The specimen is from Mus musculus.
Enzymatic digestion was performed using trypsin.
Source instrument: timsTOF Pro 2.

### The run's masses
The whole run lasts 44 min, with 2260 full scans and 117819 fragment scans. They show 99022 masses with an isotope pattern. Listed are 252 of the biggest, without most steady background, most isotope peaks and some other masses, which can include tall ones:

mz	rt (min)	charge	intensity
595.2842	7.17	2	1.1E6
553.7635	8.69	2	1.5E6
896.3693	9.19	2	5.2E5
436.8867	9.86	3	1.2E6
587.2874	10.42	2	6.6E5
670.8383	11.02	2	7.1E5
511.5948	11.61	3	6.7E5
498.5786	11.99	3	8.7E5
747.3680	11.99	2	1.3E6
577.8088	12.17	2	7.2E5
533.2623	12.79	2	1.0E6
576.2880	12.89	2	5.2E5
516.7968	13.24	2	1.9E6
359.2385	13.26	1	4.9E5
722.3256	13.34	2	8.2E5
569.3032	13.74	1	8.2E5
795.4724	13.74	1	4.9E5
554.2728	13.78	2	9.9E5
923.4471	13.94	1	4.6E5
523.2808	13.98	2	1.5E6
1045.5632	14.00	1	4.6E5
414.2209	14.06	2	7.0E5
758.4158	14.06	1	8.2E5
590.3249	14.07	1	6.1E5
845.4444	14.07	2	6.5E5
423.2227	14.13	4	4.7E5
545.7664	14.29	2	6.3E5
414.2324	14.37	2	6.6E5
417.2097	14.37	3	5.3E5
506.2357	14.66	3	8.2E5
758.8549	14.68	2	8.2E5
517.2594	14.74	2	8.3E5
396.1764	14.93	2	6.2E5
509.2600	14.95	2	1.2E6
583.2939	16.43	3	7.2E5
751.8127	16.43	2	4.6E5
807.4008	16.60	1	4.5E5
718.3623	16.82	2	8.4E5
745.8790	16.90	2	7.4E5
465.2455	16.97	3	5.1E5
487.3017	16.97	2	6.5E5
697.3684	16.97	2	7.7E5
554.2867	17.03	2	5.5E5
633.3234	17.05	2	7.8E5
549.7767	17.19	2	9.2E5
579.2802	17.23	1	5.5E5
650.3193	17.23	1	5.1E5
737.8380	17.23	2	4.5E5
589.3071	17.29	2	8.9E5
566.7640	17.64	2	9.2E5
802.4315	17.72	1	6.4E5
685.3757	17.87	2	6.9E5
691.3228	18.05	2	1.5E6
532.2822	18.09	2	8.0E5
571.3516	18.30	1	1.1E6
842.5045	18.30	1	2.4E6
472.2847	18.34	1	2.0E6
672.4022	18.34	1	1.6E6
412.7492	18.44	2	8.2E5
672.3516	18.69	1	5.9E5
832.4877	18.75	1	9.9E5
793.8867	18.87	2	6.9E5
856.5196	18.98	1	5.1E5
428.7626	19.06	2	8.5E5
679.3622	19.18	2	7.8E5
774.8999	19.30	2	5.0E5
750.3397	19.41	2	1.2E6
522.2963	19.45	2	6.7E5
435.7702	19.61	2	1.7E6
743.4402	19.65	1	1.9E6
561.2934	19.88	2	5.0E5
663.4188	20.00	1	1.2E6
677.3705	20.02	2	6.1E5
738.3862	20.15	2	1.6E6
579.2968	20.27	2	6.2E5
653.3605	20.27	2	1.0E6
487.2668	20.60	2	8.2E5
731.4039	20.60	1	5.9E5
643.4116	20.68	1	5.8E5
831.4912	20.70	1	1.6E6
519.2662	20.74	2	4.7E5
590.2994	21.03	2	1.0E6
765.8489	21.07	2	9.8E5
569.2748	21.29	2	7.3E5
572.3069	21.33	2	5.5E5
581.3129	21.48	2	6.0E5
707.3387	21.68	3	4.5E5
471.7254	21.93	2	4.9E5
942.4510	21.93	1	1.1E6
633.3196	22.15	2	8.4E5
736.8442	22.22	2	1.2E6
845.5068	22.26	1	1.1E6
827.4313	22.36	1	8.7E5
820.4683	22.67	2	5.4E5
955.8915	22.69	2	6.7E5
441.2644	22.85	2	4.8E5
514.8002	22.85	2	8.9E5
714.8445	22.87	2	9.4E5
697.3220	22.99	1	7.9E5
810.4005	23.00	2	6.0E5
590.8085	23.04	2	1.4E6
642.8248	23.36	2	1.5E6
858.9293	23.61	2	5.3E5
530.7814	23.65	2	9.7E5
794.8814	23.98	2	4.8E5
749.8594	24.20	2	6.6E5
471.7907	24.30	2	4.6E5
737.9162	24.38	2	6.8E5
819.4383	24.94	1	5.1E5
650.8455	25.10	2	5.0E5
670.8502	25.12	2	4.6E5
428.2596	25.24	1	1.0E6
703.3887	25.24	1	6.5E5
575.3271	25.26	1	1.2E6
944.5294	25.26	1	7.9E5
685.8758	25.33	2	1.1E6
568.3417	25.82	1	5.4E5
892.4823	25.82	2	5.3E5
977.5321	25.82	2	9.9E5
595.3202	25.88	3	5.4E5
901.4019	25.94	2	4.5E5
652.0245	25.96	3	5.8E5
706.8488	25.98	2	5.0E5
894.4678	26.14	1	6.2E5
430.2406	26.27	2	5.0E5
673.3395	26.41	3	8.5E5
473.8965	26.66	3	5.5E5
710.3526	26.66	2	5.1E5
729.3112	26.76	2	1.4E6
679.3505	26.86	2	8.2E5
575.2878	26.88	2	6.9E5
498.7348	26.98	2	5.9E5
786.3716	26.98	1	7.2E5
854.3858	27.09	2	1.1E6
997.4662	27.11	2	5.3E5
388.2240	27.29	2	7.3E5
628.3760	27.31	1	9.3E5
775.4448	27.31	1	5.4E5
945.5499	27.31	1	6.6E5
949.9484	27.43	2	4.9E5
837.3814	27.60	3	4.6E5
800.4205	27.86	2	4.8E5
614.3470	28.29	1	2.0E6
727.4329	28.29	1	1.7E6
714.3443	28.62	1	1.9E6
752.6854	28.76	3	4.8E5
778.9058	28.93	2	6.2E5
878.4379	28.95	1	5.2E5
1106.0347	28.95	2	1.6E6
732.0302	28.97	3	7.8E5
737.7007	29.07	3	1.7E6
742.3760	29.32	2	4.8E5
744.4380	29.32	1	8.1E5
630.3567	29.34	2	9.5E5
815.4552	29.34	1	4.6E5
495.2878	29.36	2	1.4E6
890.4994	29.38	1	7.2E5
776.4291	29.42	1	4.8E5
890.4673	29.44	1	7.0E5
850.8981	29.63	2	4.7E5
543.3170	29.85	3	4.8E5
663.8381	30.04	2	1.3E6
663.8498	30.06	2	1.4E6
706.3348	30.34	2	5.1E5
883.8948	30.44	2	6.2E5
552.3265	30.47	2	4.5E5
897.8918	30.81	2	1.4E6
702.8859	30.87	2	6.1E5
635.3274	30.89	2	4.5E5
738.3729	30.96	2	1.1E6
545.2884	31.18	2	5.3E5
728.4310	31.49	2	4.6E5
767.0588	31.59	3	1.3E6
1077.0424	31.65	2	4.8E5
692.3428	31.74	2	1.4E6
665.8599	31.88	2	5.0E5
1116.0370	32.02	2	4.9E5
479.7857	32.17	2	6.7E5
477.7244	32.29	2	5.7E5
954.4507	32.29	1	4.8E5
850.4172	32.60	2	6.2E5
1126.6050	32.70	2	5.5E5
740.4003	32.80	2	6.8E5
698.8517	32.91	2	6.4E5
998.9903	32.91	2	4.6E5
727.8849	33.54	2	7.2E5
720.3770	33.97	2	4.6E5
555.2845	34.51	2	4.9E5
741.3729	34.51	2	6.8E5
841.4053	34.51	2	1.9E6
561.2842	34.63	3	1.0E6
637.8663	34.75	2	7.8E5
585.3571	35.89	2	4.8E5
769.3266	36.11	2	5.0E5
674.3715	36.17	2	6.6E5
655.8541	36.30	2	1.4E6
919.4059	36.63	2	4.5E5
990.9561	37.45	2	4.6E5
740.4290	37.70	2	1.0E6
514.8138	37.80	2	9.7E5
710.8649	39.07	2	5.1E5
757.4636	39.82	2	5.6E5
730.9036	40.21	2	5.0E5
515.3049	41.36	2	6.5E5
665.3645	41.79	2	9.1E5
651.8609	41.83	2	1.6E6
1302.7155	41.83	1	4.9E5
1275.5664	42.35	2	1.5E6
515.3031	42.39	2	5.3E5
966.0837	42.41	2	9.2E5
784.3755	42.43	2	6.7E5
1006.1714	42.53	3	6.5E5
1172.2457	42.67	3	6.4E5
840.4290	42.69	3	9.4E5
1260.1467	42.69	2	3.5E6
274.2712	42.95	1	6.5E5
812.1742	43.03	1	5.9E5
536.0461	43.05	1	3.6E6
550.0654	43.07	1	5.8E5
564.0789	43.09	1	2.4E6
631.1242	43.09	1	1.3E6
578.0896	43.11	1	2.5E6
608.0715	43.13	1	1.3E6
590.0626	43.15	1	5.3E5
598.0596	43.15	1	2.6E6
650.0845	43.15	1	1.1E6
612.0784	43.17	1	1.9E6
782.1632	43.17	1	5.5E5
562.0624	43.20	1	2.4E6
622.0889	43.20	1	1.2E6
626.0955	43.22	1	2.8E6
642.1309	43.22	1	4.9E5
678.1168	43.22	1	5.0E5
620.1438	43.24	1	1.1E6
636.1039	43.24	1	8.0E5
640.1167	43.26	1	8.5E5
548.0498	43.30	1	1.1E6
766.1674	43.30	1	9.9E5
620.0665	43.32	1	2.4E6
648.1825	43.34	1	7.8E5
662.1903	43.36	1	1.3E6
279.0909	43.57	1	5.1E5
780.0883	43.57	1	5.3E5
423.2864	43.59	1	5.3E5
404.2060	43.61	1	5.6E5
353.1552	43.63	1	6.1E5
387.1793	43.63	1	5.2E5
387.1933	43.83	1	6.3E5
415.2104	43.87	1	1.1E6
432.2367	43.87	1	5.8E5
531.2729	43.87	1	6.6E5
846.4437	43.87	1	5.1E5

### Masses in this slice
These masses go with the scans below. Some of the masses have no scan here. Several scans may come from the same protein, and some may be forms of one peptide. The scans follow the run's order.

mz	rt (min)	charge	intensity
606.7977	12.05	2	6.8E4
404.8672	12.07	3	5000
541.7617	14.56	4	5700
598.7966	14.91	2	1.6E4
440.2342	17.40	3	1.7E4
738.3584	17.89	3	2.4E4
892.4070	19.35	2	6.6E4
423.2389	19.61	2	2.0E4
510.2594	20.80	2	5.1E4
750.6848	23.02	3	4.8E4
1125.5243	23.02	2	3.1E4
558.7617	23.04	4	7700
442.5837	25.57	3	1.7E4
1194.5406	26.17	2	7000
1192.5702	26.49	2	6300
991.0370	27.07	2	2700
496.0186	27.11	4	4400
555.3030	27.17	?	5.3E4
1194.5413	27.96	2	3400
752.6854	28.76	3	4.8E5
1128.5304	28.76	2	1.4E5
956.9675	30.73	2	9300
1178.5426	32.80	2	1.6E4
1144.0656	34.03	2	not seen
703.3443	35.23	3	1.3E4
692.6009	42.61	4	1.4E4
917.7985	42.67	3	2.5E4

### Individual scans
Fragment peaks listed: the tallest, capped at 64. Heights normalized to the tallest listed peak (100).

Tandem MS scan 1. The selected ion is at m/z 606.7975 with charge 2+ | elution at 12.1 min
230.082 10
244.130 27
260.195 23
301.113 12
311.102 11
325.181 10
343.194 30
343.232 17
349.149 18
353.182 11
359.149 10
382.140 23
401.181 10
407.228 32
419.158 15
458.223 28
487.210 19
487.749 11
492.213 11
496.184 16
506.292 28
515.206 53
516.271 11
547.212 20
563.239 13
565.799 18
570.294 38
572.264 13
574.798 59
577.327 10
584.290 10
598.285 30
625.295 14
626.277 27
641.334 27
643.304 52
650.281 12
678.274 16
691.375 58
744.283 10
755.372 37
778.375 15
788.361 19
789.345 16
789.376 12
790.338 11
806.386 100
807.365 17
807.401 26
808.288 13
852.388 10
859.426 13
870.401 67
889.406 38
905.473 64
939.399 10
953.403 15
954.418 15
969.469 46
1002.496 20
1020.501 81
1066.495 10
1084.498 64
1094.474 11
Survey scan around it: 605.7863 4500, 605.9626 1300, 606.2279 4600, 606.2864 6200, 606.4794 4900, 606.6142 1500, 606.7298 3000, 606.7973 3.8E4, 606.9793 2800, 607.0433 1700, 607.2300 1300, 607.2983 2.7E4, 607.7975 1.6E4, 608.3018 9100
Candidate: KDVDNAYM(ox)IK
How sure: very high
Source protein: Keratin, type II cytoskeletal 2 epidermal (KRT2, P35908, Homo sapiens) (or a close relative), a common contaminant
Peak assignments: {"b2": 244.130, "y2": 260.195, "int. DNA": 301.113, "b3-18": 325.181, "b3": 343.194, "y3-64": 343.232, "int. NAY": 349.149, "int. AYM(ox)": 382.140, "y3": 407.228, "b4": 458.223, "int. NAYM(ox)": 496.184, "y4-64": 506.292, "y4": 570.294, "b5": 572.264, "p-64^2": 574.798, "p-17^2": 598.285, "b6-18": 625.295, "b6-17": 626.277, "y5": 641.334, "b6": 643.304, "y6-64": 691.375, "y6": 755.372, "b7-18": 788.361, "b7-17": 789.345, "y7-18": 852.388, "y7": 870.401, "b8-64": 889.406, "y8-64": 905.473, "b8": 953.403, "y8": 969.469, "y9-64": 1020.501, "b9": 1066.495, "y9": 1084.498}

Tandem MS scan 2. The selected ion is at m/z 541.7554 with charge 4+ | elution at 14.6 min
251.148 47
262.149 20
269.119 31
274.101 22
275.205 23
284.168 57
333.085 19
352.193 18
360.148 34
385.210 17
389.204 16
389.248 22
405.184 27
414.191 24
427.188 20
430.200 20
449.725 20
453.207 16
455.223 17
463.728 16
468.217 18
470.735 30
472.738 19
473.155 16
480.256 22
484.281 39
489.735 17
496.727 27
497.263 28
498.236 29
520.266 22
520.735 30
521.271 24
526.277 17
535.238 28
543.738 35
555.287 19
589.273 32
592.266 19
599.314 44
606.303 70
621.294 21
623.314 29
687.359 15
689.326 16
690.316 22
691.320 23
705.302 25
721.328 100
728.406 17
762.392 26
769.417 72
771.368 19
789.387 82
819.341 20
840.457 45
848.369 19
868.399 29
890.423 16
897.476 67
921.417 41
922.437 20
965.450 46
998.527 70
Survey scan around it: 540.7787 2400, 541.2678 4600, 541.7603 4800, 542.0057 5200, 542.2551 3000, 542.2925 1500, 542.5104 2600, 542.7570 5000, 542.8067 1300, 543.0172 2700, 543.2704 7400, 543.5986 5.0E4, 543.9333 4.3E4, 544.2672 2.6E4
Candidate: IHTGDRPYVC(cam)PFDGC(cam)NKK
How sure: very high
Source protein: Transcriptional repressor protein YY1 (Yy1, Q00899)
Peak assignments: {"b2": 251.148, "int. TGD": 274.101, "y2": 275.205, "int. DGC(cam)": 333.085, "b3": 352.193, "b7^2": 389.204, "y3": 389.248, "int. TGDR": 430.200, "b8^2": 470.735, "b9^2": 520.266, "y5-17": 589.273, "y5": 606.303, "y6": 721.328, "y7": 868.399, "b8-18": 922.437, "y8": 965.450}

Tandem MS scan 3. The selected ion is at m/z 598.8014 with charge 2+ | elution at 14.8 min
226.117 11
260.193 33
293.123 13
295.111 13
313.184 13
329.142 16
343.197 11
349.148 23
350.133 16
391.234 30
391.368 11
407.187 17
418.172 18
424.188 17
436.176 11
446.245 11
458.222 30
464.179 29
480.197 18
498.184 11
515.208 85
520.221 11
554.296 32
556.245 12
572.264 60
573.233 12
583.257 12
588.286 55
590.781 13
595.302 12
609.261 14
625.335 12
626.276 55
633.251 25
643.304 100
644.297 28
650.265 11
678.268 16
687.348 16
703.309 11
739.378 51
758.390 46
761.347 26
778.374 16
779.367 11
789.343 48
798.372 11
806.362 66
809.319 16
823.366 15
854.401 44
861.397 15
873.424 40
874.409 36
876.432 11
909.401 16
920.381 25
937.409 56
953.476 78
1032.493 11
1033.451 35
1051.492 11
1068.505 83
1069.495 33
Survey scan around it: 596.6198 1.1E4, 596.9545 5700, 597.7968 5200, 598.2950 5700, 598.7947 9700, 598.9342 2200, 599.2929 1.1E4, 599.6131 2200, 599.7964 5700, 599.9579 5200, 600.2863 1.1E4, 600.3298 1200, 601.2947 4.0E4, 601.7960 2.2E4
Against scan 1, the neutral mass is about 15.99 Da lighter. Shared peaks include scan 1's b3, b4, b5, b6 and y2. Moved by the same mass: that scan's b8 to 937.409, y3 to 391.234, y4 to 554.296, y5 to 625.335, y6 to 739.378.
Candidate: KDVDNAYMIK
How sure: very high
Source protein: Keratin, type II cytoskeletal 2 epidermal (KRT2, P35908, Homo sapiens) (or a close relative), a common contaminant
Peak assignments: {"b2-18": 226.117, "y2": 260.193, "int. YM": 295.111, "int. VDN": 329.142, "b3": 343.197, "int. NAY": 349.148, "y3": 391.234, "b4": 458.222, "int. DNAY": 464.179, "y4": 554.296, "b5": 572.264, "y5": 625.335, "b6-17": 626.276, "b6": 643.304, "y6": 739.378, "a7": 778.374, "b7-17": 789.343, "b7": 806.362, "y7": 854.401, "b8-17": 920.381, "b8": 937.409, "y8": 953.476, "b9-18": 1032.493, "b9-17": 1033.451, "y9-17": 1051.492, "y9": 1068.505}

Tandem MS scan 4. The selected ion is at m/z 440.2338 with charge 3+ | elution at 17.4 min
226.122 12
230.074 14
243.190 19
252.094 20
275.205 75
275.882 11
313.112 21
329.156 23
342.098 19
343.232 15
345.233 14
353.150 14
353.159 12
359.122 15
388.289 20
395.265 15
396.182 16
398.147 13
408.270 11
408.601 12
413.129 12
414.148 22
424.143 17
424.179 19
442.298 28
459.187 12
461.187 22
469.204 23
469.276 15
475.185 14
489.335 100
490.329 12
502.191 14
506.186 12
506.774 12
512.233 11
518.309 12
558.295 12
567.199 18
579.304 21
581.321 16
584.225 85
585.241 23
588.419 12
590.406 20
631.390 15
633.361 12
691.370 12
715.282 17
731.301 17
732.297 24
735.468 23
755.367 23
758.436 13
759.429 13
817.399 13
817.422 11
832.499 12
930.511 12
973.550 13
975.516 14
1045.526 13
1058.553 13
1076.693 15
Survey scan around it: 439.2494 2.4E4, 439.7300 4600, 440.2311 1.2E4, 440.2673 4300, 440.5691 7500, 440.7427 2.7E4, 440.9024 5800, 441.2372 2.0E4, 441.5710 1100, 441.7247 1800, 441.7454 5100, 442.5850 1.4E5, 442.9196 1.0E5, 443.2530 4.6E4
Candidate: TAAEND(-h2o)FVTLKK
How sure: low
Other possibilities: T(-h2o)AAENDFVTLKK [very low]; TAAE(-h2o)NDFVTLKK [very low]
The fragments leave the site open.
Source protein: Keratin, type II cytoskeletal 2 epidermal (KRT2, P35908, Homo sapiens) (or a close relative), a common contaminant
Peak assignments (first sequence): {"b3-18": 226.122, "y2": 275.205, "int. TLK": 343.232, "y3": 388.289, "int. VTLK": 442.298, "b5-18": 469.204, "y4": 489.335, "b6-17": 567.199, "b6": 584.225, "b7": 731.301, "y6": 735.468, "y7": 832.499, "y9-17": 1058.553}

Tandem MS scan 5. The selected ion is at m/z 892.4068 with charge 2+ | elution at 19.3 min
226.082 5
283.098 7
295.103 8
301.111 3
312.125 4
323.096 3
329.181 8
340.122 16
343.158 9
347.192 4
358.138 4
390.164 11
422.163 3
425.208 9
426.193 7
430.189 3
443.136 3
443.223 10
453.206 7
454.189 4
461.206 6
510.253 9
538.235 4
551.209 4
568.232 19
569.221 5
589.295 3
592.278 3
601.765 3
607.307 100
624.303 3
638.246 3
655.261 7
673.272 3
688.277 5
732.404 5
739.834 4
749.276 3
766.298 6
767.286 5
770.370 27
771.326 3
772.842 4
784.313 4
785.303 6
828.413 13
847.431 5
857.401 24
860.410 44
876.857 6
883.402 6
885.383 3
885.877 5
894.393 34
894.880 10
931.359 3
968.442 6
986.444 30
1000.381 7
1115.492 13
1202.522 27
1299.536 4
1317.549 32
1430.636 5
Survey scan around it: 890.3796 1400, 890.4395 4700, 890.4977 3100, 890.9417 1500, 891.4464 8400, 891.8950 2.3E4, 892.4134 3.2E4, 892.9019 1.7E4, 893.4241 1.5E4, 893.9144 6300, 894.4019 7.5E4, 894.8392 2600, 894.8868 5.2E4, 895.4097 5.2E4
Candidate: RVFITDDFHDM(ox)M(ox)PK
How sure: low
Source protein: Endoplasmin (Hsp90b1, P08113), if the peptide is right
Peak assignments: {"y4": 538.235, "b6": 732.404, "b7": 847.431, "p-64^2": 860.410, "p-18^2": 883.402}

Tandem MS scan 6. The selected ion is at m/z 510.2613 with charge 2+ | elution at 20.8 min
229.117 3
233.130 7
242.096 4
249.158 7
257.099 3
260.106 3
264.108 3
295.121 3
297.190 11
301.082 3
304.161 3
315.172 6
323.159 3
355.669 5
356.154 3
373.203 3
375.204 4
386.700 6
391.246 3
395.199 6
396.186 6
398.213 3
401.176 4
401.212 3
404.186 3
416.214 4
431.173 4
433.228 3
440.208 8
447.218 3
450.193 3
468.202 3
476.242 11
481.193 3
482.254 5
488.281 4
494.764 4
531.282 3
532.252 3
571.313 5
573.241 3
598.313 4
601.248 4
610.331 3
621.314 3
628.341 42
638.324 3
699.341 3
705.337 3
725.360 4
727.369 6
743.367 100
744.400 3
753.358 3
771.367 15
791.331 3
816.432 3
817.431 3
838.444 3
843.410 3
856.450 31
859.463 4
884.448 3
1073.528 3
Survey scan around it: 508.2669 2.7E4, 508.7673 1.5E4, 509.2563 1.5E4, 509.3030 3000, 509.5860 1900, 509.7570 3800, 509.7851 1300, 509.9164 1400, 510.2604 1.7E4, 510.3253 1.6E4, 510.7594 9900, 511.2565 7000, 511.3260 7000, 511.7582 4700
Candidate: YLDGLT(-h2o)AER
How sure: low
Source protein: Keratin, type II cytoskeletal 2 epidermal (KRT2, P35908, Homo sapiens) (or a close relative), a common contaminant, if the peptide is right
Peak assignments: {"int. LD": 229.117, "a2": 249.158, "y2": 304.161, "y5": 571.313, "y6-18": 610.331, "y6": 628.341, "y7-18": 725.360, "y7": 743.367, "y8-18": 838.444, "y8": 856.450}

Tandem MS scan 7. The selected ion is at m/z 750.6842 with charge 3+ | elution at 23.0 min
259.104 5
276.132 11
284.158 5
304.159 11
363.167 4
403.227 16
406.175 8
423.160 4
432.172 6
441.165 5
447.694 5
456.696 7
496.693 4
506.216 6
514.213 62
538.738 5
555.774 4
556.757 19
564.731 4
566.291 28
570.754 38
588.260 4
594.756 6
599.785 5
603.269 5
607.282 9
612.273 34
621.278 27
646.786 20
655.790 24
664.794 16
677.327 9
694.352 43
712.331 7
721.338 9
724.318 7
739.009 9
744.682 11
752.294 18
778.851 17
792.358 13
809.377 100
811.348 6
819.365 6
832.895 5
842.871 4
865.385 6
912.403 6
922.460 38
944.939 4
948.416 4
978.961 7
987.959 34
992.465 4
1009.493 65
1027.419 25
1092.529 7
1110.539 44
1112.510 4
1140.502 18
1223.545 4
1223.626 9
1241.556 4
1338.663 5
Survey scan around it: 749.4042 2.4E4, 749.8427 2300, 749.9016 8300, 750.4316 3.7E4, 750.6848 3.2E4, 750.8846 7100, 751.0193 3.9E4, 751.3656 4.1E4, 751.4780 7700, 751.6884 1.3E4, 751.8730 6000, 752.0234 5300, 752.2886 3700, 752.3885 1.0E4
Candidate: FQSSHHSTDITSLDQYVER
How sure: very high
Source protein: Endoplasmin (Hsp90b1, P08113)
Peak assignments: {"b2-17": 259.104, "b2": 276.132, "y2": 304.159, "b3": 363.167, "y3": 403.227, "b7^2": 406.175, "b8-18^2": 447.694, "b8^2": 456.696, "b9^2": 514.213, "y9^2": 555.774, "y4": 566.291, "b10^2": 570.754, "b11-18^2": 612.273, "b11^2": 621.278, "b12-18^2": 655.790, "b12^2": 664.794, "y5-17": 677.327, "y5": 694.352, "b13-18^2": 712.331, "b13^2": 721.338, "b6": 724.318, "p-18^3": 744.682, "b14^2": 778.851, "y6-17": 792.358, "y6": 809.377, "b7": 811.348, "b15^2": 842.871, "b8": 912.403, "y7": 922.460, "y17-18^2": 978.961, "y17^2": 987.959, "y8-17": 992.465, "y8": 1009.493, "b9": 1027.419, "y9-18": 1092.529, "y9": 1110.539, "a10": 1112.510, "b10": 1140.502, "b11-18": 1223.545, "y10": 1223.626, "b11": 1241.556, "y11": 1338.663}

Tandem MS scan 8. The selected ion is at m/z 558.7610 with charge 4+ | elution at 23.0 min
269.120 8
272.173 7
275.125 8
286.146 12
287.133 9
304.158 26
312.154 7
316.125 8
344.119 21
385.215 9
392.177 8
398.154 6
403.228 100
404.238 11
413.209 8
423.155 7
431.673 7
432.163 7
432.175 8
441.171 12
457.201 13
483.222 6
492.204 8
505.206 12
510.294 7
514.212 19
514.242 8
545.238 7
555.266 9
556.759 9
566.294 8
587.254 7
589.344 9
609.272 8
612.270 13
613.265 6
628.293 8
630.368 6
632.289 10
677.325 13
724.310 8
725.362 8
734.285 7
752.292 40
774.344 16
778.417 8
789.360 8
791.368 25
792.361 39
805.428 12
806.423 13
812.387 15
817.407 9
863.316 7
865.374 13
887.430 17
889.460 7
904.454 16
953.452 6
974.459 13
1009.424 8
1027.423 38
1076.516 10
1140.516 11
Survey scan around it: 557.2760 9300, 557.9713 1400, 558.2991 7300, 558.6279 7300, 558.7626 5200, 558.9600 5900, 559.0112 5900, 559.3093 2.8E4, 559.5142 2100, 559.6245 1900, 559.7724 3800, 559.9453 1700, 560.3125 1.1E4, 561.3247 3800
Candidate: not identified

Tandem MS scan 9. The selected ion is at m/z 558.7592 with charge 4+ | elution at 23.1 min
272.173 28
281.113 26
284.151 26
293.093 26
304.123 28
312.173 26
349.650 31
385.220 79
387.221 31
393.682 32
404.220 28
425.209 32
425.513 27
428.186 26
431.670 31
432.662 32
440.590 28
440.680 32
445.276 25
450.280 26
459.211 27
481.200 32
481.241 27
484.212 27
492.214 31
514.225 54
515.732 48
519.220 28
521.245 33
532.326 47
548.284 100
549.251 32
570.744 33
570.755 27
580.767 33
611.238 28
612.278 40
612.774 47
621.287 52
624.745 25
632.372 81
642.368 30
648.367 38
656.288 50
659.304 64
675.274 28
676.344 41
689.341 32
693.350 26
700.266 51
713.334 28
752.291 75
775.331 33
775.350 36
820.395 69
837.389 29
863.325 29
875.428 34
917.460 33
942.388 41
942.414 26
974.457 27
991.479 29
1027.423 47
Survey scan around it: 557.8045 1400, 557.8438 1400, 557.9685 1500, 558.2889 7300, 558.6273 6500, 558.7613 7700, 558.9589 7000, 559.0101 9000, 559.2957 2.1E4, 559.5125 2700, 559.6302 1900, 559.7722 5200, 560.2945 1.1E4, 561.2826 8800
Candidate: FQSSHHSTDITSLDQYVE(-h2o)R
How sure: low
Source protein: Endoplasmin (Hsp90b1, P08113), if the peptide is right
Peak assignments: {"y3": 385.220, "b9^2": 514.225, "y4": 548.284, "b10^2": 570.755, "b11-18^2": 612.278, "b11-17^2": 612.774, "b11^2": 621.287, "b12-17^2": 656.288, "y5-17": 659.304, "y5": 676.344, "y8-17": 974.457, "y8": 991.479, "b9": 1027.423}

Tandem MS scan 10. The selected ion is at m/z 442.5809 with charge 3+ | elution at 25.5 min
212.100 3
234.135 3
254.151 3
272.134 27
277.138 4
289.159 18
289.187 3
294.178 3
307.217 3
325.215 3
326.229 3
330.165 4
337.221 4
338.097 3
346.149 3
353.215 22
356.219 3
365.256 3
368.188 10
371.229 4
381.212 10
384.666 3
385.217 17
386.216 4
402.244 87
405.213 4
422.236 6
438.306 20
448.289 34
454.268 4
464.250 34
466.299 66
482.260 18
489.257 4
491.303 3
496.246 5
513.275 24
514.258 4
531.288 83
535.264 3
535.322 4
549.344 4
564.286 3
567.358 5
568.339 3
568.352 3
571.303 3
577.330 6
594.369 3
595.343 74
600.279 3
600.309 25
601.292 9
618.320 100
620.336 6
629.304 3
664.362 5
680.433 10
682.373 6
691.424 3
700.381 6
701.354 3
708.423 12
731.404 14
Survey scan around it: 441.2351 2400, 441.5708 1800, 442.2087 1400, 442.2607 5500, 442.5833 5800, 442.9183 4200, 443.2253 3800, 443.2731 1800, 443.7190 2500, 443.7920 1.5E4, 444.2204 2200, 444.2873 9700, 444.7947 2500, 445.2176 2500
Candidate: EIKIE(-h2o)ISELNR
How sure: moderate
Other possibilities: E(-h2o)IKIEISELNR [very low]
The fragments leave the site open.
Source protein: Keratin, type II cytoskeletal 2 epidermal (KRT2, P35908, Homo sapiens) (or a close relative), a common contaminant
Peak assignments (first sequence): {"y2-17": 272.134, "y2": 289.159, "int. ISE": 330.165, "b3-18": 353.215, "b3": 371.229, "y3-17": 385.217, "y3": 402.244, "b4-18": 466.299, "y4-18": 513.275, "y4-17": 514.258, "y4": 531.288, "b5-18": 577.330, "b5": 595.343, "y5-18": 600.309, "y5-17": 601.292, "y5": 618.320, "a6": 680.433, "b6": 708.423, "y6": 731.404}

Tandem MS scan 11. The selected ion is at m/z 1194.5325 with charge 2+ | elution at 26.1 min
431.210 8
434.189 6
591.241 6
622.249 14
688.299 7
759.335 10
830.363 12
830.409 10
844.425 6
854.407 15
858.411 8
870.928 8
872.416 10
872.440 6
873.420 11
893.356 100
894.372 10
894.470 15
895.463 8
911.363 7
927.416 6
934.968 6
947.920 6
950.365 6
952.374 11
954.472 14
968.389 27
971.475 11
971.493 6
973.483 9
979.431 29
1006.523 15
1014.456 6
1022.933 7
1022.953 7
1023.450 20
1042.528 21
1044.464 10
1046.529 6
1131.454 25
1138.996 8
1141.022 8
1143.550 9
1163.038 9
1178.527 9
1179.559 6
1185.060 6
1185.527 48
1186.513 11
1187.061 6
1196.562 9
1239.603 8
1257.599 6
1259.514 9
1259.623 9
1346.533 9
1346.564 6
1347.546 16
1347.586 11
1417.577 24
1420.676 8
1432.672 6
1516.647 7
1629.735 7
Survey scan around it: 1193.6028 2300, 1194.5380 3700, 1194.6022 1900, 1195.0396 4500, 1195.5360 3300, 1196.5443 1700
Candidate: LTESPC(cam)ALVASQYGW(ox)SGNM(ox)ER
How sure: moderate
Source protein: Endoplasmin (Hsp90b1, P08113), if the peptide is right
Peak assignments: {"b4": 431.210, "b6": 688.299, "b7": 759.335, "a8": 844.425, "b8-18": 854.407, "b8": 872.416, "b8 iso1": 873.420, "y7-18": 893.356, "y7": 911.363, "y8-18": 950.365, "y8": 968.389, "b9": 971.493, "y17^2": 979.431, "y18^2": 1022.953, "b10": 1042.528, "y9": 1131.454, "p-18^2": 1185.527, "b12-18": 1239.603, "b12": 1257.599, "y10": 1259.514, "y11": 1346.533, "y12": 1417.577, "b13": 1420.676, "y13": 1516.647, "y14": 1629.735}

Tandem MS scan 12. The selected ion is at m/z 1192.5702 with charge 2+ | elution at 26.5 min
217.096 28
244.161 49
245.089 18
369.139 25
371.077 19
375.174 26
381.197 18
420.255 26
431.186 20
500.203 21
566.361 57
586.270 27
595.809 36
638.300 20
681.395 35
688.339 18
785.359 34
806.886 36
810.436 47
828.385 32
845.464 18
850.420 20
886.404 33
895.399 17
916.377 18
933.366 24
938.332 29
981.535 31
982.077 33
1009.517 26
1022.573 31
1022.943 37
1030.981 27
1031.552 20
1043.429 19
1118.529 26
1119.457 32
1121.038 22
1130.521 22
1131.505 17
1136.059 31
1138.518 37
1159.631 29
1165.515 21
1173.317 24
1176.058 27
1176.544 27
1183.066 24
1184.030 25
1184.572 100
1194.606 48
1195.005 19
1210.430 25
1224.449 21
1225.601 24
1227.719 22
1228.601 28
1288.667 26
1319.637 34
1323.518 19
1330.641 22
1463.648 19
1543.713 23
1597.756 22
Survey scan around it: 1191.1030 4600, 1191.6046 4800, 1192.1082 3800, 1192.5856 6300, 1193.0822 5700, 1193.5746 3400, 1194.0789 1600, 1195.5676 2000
Candidate: TSQNSELNNMQDLVEDYKKK
How sure: high
Source protein: Keratin, type II cytoskeletal 2 epidermal (KRT2, P35908, Homo sapiens) (or a close relative), a common contaminant
Peak assignments: {"b4": 431.186, "b5-18": 500.203, "y4": 566.361, "y5": 681.395, "y6": 810.436, "y8": 1022.573, "b10": 1119.457, "p-17^2": 1184.030}

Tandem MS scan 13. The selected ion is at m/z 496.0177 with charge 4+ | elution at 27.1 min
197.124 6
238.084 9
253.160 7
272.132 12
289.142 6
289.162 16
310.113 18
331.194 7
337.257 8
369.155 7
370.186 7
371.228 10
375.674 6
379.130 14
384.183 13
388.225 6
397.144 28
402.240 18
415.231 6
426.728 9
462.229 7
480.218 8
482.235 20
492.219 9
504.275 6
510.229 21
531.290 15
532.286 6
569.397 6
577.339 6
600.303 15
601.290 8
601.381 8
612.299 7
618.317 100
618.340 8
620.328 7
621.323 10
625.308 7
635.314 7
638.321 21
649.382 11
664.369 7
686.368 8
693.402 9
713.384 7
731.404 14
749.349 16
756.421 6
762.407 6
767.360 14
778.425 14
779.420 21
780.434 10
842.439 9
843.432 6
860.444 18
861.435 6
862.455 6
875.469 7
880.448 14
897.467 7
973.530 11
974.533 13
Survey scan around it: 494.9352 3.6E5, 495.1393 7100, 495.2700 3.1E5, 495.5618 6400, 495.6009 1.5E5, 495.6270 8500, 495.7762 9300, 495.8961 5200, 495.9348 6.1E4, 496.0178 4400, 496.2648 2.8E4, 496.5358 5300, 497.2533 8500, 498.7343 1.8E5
Candidate: HGDSLKEIKIEISELNR
How sure: very high
Source protein: Keratin, type II cytoskeletal 2 epidermal (KRT2, P35908, Homo sapiens) (or a close relative), a common contaminant
Peak assignments: {"y2-17": 272.132, "y2": 289.162, "b3": 310.113, "int. LKE": 371.228, "b7-17^2": 375.674, "b4-18": 379.130, "b7^2": 384.183, "b4": 397.144, "y3": 402.240, "a5": 482.235, "b5-18": 492.219, "b5": 510.229, "y4": 531.290, "y5-18": 600.303, "y5-17": 601.290, "y5": 618.317, "b6": 638.321, "y6-18": 713.384, "y6": 731.404, "b7-18": 749.349, "b7": 767.360, "y7-18": 842.439, "y7-17": 843.432, "y7": 860.444, "b8": 880.448, "y8": 973.530, "y8 iso1": 974.533}

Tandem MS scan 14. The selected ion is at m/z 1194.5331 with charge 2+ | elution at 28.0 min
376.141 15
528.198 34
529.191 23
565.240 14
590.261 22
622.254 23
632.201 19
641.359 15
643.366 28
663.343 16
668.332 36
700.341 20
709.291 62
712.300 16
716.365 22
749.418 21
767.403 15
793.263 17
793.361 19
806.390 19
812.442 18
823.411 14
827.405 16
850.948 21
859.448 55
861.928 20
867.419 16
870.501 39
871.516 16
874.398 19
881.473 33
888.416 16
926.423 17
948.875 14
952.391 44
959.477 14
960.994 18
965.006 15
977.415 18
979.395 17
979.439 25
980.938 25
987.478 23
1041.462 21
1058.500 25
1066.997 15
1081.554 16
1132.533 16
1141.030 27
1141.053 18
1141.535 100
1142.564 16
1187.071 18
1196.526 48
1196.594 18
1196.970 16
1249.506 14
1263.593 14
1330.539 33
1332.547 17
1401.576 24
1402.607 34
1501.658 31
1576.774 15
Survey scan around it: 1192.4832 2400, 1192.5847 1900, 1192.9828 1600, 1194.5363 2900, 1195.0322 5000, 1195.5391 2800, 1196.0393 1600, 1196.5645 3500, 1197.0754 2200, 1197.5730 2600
Candidate: LTESP(ox)C(cam)ALVASQYGWSGNM(ox)ER
How sure: very low
Source protein: Endoplasmin (Hsp90b1, P08113), if the peptide is right
Peak assignments: {"y4": 565.240, "y5": 622.254, "y6": 709.291, "b8": 888.416, "y8": 952.391, "a9": 959.477, "y17^2": 979.439, "b9": 987.478, "b10": 1058.500, "y11": 1330.539, "y12": 1401.576}

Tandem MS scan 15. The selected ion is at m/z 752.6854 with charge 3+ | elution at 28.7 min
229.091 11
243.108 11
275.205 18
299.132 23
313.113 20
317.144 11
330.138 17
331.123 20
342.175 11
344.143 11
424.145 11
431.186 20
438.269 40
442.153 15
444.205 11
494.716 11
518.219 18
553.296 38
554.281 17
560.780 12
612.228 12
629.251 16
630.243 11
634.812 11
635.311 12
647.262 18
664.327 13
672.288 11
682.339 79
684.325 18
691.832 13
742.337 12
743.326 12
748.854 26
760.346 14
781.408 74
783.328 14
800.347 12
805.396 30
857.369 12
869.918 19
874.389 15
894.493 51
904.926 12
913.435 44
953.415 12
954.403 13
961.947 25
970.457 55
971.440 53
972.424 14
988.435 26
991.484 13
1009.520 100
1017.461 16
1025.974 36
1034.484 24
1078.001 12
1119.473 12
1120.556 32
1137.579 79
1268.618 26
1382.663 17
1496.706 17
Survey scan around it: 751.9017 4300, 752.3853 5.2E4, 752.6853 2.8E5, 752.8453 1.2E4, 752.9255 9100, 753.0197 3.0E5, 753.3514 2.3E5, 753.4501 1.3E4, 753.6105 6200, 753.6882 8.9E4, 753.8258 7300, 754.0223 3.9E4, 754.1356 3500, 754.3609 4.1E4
Relative to scan 12, this peptide measures about 128.09 Da lighter. Shared peaks include scan 12's b4 and b10. Shifted by that mass: scan 12's y4 to 438.269 (y3 here), y5 to 553.296 (y4 here), y6 to 682.339 (y5 here), y8 to 894.493 (y7 here).
Candidate: TSQNSELNNMQDLVEDYKK
How sure: very high
Source protein: Keratin, type II cytoskeletal 2 epidermal (KRT2, P35908, Homo sapiens) (or a close relative), a common contaminant
Peak assignments: {"int. NN": 229.091, "int. QN": 243.108, "y2": 275.205, "b3-18": 299.132, "int. NSE-18": 313.113, "b3": 317.144, "int. SQN": 330.138, "int. NSE": 331.123, "int. LNN": 342.175, "int. VED": 344.143, "b4": 431.186, "y3": 438.269, "int. NSEL": 444.205, "b5": 518.219, "y4": 553.296, "y9-17^2": 560.780, "b6-18": 629.251, "y10^2": 634.812, "y10^2 iso1": 635.311, "b6": 647.262, "y5-18": 664.327, "y5": 682.339, "y11^2": 691.832, "b7-18": 742.337, "b7-17": 743.326, "y12^2": 748.854, "b7": 760.346, "y6": 781.408, "y13^2": 805.396, "b8-17": 857.369, "y14^2": 869.918, "b8": 874.389, "y7": 894.493, "y15-17^2": 904.926, "y15^2": 913.435, "y16-17^2": 961.947, "y16^2": 970.457, "b9": 988.435, "y8": 1009.520, "y17-17^2": 1025.974, "y17^2": 1034.484, "y18^2": 1078.001, "b10": 1119.473, "y9-17": 1120.556, "y9": 1137.579, "y10": 1268.618, "y11": 1382.663, "y12": 1496.706}

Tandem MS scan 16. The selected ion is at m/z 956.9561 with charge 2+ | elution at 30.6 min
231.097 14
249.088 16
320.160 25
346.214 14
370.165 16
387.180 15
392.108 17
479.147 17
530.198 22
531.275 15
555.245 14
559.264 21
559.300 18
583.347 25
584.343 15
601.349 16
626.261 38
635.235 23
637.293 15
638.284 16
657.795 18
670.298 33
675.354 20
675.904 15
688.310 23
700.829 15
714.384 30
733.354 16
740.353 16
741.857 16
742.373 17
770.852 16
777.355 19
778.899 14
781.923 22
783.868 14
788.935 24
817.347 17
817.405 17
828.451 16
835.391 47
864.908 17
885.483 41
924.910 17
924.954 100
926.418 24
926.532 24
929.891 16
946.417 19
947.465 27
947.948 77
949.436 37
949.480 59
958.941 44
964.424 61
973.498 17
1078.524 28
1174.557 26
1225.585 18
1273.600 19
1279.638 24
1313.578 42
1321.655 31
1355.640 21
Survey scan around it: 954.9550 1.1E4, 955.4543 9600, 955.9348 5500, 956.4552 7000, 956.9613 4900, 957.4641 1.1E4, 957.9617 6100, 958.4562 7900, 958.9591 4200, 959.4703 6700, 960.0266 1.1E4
Candidate: EATEKEFEPLLNW(diox)M(ox)K
How sure: moderate
Source protein: Endoplasmin (Hsp90b1, P08113), if the peptide is right
Peak assignments: {"a5": 531.275, "b5": 559.264, "y4": 626.261, "b6-18": 670.298, "b6": 688.310, "y11-17^2": 733.354, "y11^2": 741.857, "b7": 835.391, "y7-64": 885.483, "p-64^2": 924.954, "b8-18": 946.417, "p-18^2": 947.948, "y7": 949.480, "b8": 964.424, "y8": 1078.524, "b10": 1174.557, "y9": 1225.585}

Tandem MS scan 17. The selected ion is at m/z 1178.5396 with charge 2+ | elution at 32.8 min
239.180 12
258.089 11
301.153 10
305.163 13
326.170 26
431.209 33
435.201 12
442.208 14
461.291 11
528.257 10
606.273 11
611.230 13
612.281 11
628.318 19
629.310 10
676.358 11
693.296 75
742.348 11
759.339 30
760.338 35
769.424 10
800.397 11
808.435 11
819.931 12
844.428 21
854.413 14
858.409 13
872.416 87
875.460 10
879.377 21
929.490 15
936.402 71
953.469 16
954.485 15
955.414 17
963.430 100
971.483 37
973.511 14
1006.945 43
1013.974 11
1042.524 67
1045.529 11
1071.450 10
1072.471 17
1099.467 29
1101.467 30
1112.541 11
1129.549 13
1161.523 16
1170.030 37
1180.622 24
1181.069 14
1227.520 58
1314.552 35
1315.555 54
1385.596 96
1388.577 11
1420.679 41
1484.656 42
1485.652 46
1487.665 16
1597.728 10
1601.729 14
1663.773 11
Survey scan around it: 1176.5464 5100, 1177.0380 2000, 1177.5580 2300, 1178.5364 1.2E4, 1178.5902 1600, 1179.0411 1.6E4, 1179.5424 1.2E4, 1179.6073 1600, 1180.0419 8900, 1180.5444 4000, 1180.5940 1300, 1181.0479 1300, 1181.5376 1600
Candidate: LTESPC(cam)ALVASQYGWSGNMER
How sure: very high
Source protein: Endoplasmin (Hsp90b1, P08113)
Peak assignments: {"int. PC(cam)": 258.089, "b3-18": 326.170, "b4": 431.209, "y3": 435.201, "int. PC(cam)AL": 442.208, "b5": 528.257, "y5": 606.273, "y6": 693.296, "b7": 759.339, "b8-18": 854.413, "b8": 872.416, "y7": 879.377, "y8": 936.402, "b9-18": 953.469, "y17^2": 963.430, "b9": 971.483, "y18^2": 1006.945, "b10": 1042.524, "y9": 1099.467, "b11": 1129.549, "p-17^2": 1170.030, "y10": 1227.520, "y11": 1314.552, "y11 iso1": 1315.555, "y12": 1385.596, "b13": 1420.679, "y13": 1484.656, "y13 iso1": 1485.652, "y14": 1597.728, "b15": 1663.773}

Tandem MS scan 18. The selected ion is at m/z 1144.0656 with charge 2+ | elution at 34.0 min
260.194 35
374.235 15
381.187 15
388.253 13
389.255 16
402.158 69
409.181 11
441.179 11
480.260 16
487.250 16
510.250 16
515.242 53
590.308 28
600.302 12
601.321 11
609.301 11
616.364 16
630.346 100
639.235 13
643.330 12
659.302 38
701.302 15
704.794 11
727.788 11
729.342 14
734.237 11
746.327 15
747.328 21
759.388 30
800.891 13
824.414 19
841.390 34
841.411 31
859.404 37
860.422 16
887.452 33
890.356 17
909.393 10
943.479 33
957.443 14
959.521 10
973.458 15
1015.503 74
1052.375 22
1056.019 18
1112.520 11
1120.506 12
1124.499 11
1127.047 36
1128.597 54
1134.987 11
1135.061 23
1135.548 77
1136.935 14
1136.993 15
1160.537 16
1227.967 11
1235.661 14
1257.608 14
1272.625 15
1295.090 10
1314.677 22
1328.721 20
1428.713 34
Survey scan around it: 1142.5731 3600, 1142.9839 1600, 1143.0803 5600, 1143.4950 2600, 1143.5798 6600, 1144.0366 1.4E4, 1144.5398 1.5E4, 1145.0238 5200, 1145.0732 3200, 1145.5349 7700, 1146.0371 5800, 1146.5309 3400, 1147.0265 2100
Candidate: ASQDIGSSLNWLQQEPDGTIK
How sure: very high
Source protein: Immunoglobulin kappa chain variable 9-120 (Igkv9-120, P01639)
Peak assignments: {"y2": 260.194, "b4": 402.158, "a5": 487.250, "b5": 515.242, "y6": 630.346, "b7": 659.302, "b8": 746.327, "y7": 759.388, "b9-18": 841.411, "b9": 859.404, "y8": 887.452, "y17^2": 943.479, "b10": 973.458, "y9": 1015.503, "y19-18^2": 1056.019, "y10": 1128.597, "p-18^2": 1135.061, "p-17^2": 1135.548, "b12": 1272.625, "y11": 1314.677, "y12": 1428.713}
Further peaks fit a co-eluting peptide: EAALTNEEVGADLEQVEVLQK, 2+, precursor 1143.07. Ions: y3 388.253, b6 600.302, y5 616.364, b7 729.342

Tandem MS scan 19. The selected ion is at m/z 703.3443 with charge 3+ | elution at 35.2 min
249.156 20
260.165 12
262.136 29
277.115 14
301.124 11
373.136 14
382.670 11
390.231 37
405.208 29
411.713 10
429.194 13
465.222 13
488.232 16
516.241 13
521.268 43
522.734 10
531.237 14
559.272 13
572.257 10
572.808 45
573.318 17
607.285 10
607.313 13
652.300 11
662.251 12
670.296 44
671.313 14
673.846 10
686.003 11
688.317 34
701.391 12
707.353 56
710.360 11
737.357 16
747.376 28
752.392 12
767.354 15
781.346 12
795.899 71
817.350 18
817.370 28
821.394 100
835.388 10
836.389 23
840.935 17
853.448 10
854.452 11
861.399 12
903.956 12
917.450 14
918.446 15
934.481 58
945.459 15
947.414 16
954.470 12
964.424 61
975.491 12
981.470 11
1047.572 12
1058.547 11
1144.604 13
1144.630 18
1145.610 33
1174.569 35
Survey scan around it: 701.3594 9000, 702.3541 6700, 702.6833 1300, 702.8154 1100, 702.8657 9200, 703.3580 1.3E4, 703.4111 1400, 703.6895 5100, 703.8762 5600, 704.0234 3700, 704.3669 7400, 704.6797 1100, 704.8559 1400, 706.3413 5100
Candidate: EATEKEFEPLLNWMKDK
How sure: very high
Source protein: Endoplasmin (Hsp90b1, P08113)
Peak assignments: {"y2": 262.136, "y3": 390.231, "int. TEKE": 488.232, "y4": 521.268, "b9-17^2": 522.734, "b9^2": 531.237, "b5": 559.272, "y9^2": 572.808, "b6-18": 670.296, "b6": 688.317, "y5": 707.353, "b7-18": 817.370, "y6": 821.394, "b7": 835.388, "y14^2": 903.956, "y7-17": 917.450, "y7-17 iso1": 918.446, "y7": 934.481, "y15-18^2": 945.459, "b8-17": 947.414, "y15^2": 954.470, "b8": 964.424, "b16^2": 981.470, "y8": 1047.572, "y9": 1144.630, "b10": 1174.569}

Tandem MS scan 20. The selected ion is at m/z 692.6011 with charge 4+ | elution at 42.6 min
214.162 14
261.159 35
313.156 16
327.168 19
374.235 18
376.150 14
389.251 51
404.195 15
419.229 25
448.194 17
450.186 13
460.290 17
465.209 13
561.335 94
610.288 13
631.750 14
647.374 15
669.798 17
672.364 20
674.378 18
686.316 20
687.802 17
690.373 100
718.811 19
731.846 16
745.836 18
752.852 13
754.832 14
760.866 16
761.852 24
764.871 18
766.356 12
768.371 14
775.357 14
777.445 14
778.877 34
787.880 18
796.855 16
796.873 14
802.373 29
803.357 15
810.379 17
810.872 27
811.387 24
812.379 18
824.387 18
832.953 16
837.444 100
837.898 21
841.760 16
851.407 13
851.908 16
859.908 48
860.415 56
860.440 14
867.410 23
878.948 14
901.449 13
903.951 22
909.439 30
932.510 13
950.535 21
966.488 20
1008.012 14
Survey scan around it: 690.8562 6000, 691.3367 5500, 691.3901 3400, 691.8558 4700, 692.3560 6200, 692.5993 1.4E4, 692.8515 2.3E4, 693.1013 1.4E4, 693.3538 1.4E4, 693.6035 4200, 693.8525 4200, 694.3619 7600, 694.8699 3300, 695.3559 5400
Candidate: IKEDEDDKTVM(ox)DLAVVLFETATLR
How sure: high
Source protein: Endoplasmin (Hsp90b1, P08113)
Peak assignments: {"int. M(ox)DL": 376.150, "y3": 389.251, "y7^2": 419.229, "y4": 460.290, "y5": 561.335, "y6-18": 672.364, "y6": 690.373, "b13-17^2": 766.356, "b14^2": 810.379, "y7": 837.444, "b15-17^2": 851.407, "b15-17^2 iso1": 851.908, "b15^2": 859.908, "b15^2 iso1": 860.415, "b16^2": 909.439, "y8-18": 932.510, "y8": 950.535}

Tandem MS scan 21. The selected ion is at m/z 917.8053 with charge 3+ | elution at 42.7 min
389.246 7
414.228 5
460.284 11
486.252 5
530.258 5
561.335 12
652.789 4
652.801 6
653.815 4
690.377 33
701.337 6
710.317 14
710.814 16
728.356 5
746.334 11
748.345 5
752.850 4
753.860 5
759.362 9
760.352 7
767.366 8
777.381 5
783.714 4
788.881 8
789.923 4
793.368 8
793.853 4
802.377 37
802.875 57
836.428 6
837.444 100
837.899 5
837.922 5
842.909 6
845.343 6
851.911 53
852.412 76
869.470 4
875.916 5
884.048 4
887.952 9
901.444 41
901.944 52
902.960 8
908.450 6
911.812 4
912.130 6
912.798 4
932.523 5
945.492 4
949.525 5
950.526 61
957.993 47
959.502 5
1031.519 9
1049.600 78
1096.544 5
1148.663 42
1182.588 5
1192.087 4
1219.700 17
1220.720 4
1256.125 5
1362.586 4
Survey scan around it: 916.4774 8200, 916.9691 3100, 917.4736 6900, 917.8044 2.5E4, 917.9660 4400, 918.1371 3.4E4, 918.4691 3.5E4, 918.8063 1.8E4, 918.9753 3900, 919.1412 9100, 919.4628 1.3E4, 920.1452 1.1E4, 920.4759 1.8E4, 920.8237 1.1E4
Relative to scan 20, this peptide measures about 15.98 Da lighter. Shared peaks include that scan's y3, y4, y5, y6, y7 and y8. Moved by the same mass, divided by the ion's charge: that scan's b14^2 to 802.377, b15^2 to 851.911, b16^2 to 901.444.
Candidate: IKEDEDDKTVMDLAVVLFETATLR
How sure: very high
Source protein: Endoplasmin (Hsp90b1, P08113)
Peak assignments: {"y3": 389.246, "y4": 460.284, "b4": 486.252, "y5": 561.335, "b11^2": 652.801, "y6": 690.377, "b12^2": 710.317, "b12^2 iso1": 710.814, "y14^2": 789.923, "b14-18^2": 793.368, "b14-17^2": 793.853, "b14^2": 802.377, "b14^2 iso1": 802.875, "y7": 837.444, "b15-18^2": 842.909, "b7": 845.343, "b15^2": 851.911, "b15^2 iso1": 852.412, "b16^2": 901.444, "b16^2 iso1": 901.944, "p-18^3": 911.812, "p-17^3": 912.130, "y8-18": 932.523, "y8": 950.526, "b17^2": 957.993, "b18^2": 1031.519, "y9": 1049.600, "y10": 1148.663, "y21-17^2": 1182.588, "y11": 1219.700}

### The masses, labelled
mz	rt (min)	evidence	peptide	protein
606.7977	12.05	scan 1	KDVDNAYM(ox)IK	KRT2 of Homo sapiens (or a close relative), a contaminant
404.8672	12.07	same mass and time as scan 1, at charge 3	KDVDNAYM(ox)IK	KRT2 of Homo sapiens (or a close relative), a contaminant
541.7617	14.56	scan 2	IHTGDRPYVC(cam)PFDGC(cam)NKK	Yy1
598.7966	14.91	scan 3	KDVDNAYMIK	KRT2 of Homo sapiens (or a close relative), a contaminant
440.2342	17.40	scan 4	TAAEND(-h2o)FVTLKK (site uncertain)	KRT2 of Homo sapiens (or a close relative), a contaminant
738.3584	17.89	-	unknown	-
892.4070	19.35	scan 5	RVFITDDFHDM(ox)M(ox)PK (uncertain)	Hsp90b1, if the peptide is right
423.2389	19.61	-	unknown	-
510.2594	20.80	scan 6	YLDGLT(-h2o)AER (uncertain)	KRT2 of Homo sapiens (or a close relative), a contaminant, if the peptide is right
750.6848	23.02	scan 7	FQSSHHSTDITSLDQYVER	Hsp90b1
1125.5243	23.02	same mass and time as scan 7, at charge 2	FQSSHHSTDITSLDQYVER	Hsp90b1
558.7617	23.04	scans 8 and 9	FQSSHHSTDITSLDQYVE(-h2o)R (only a guess)	Hsp90b1, if the peptide is right
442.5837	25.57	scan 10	EIKIE(-h2o)ISELNR (site uncertain)	KRT2 of Homo sapiens (or a close relative), a contaminant
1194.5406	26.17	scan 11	LTESPC(cam)ALVASQYGW(ox)SGNM(ox)ER (uncertain)	Hsp90b1, if the peptide is right
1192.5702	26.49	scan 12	TSQNSELNNMQDLVEDYKKK	KRT2 of Homo sapiens (or a close relative), a contaminant
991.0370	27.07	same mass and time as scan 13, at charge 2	HGDSLKEIKIEISELNR	KRT2 of Homo sapiens (or a close relative), a contaminant
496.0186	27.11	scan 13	HGDSLKEIKIEISELNR	KRT2 of Homo sapiens (or a close relative), a contaminant
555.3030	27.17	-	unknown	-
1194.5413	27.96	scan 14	LTESP(ox)C(cam)ALVASQYGWSGNM(ox)ER (only a guess)	Hsp90b1, if the peptide is right
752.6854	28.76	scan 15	TSQNSELNNMQDLVEDYKK	KRT2 of Homo sapiens (or a close relative), a contaminant
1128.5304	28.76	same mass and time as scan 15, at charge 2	TSQNSELNNMQDLVEDYKK	KRT2 of Homo sapiens (or a close relative), a contaminant
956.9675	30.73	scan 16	EATEKEFEPLLNW(diox)M(ox)K (uncertain)	Hsp90b1, if the peptide is right
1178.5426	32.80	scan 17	LTESPC(cam)ALVASQYGWSGNMER	Hsp90b1
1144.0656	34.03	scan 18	ASQDIGSSLNWLQQEPDGTIK	Igkv9-120
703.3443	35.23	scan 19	EATEKEFEPLLNWMKDK	Hsp90b1
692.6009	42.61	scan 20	IKEDEDDKTVM(ox)DLAVVLFETATLR	Hsp90b1
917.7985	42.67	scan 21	IKEDEDDKTVMDLAVVLFETATLR	Hsp90b1

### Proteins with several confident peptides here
- Scans 1, 3, 4, 10, 12, 13 and 15: 6 peptides of Keratin, type II cytoskeletal 2 epidermal (KRT2, P35908, Homo sapiens), a common contaminant. These scans cover residues 248-267, 276-296 and 385-401 of its 639 residues. Scan 6 may belong here too.
- Scans 7, 17, 19, 20 and 21: 4 peptides of Endoplasmin (Hsp90b1, P08113). These scans cover residues 512-530, 609-625, 640-660 and 701-724 of its 802 residues. Scans 5, 9, 11, 14 and 16 may belong here too.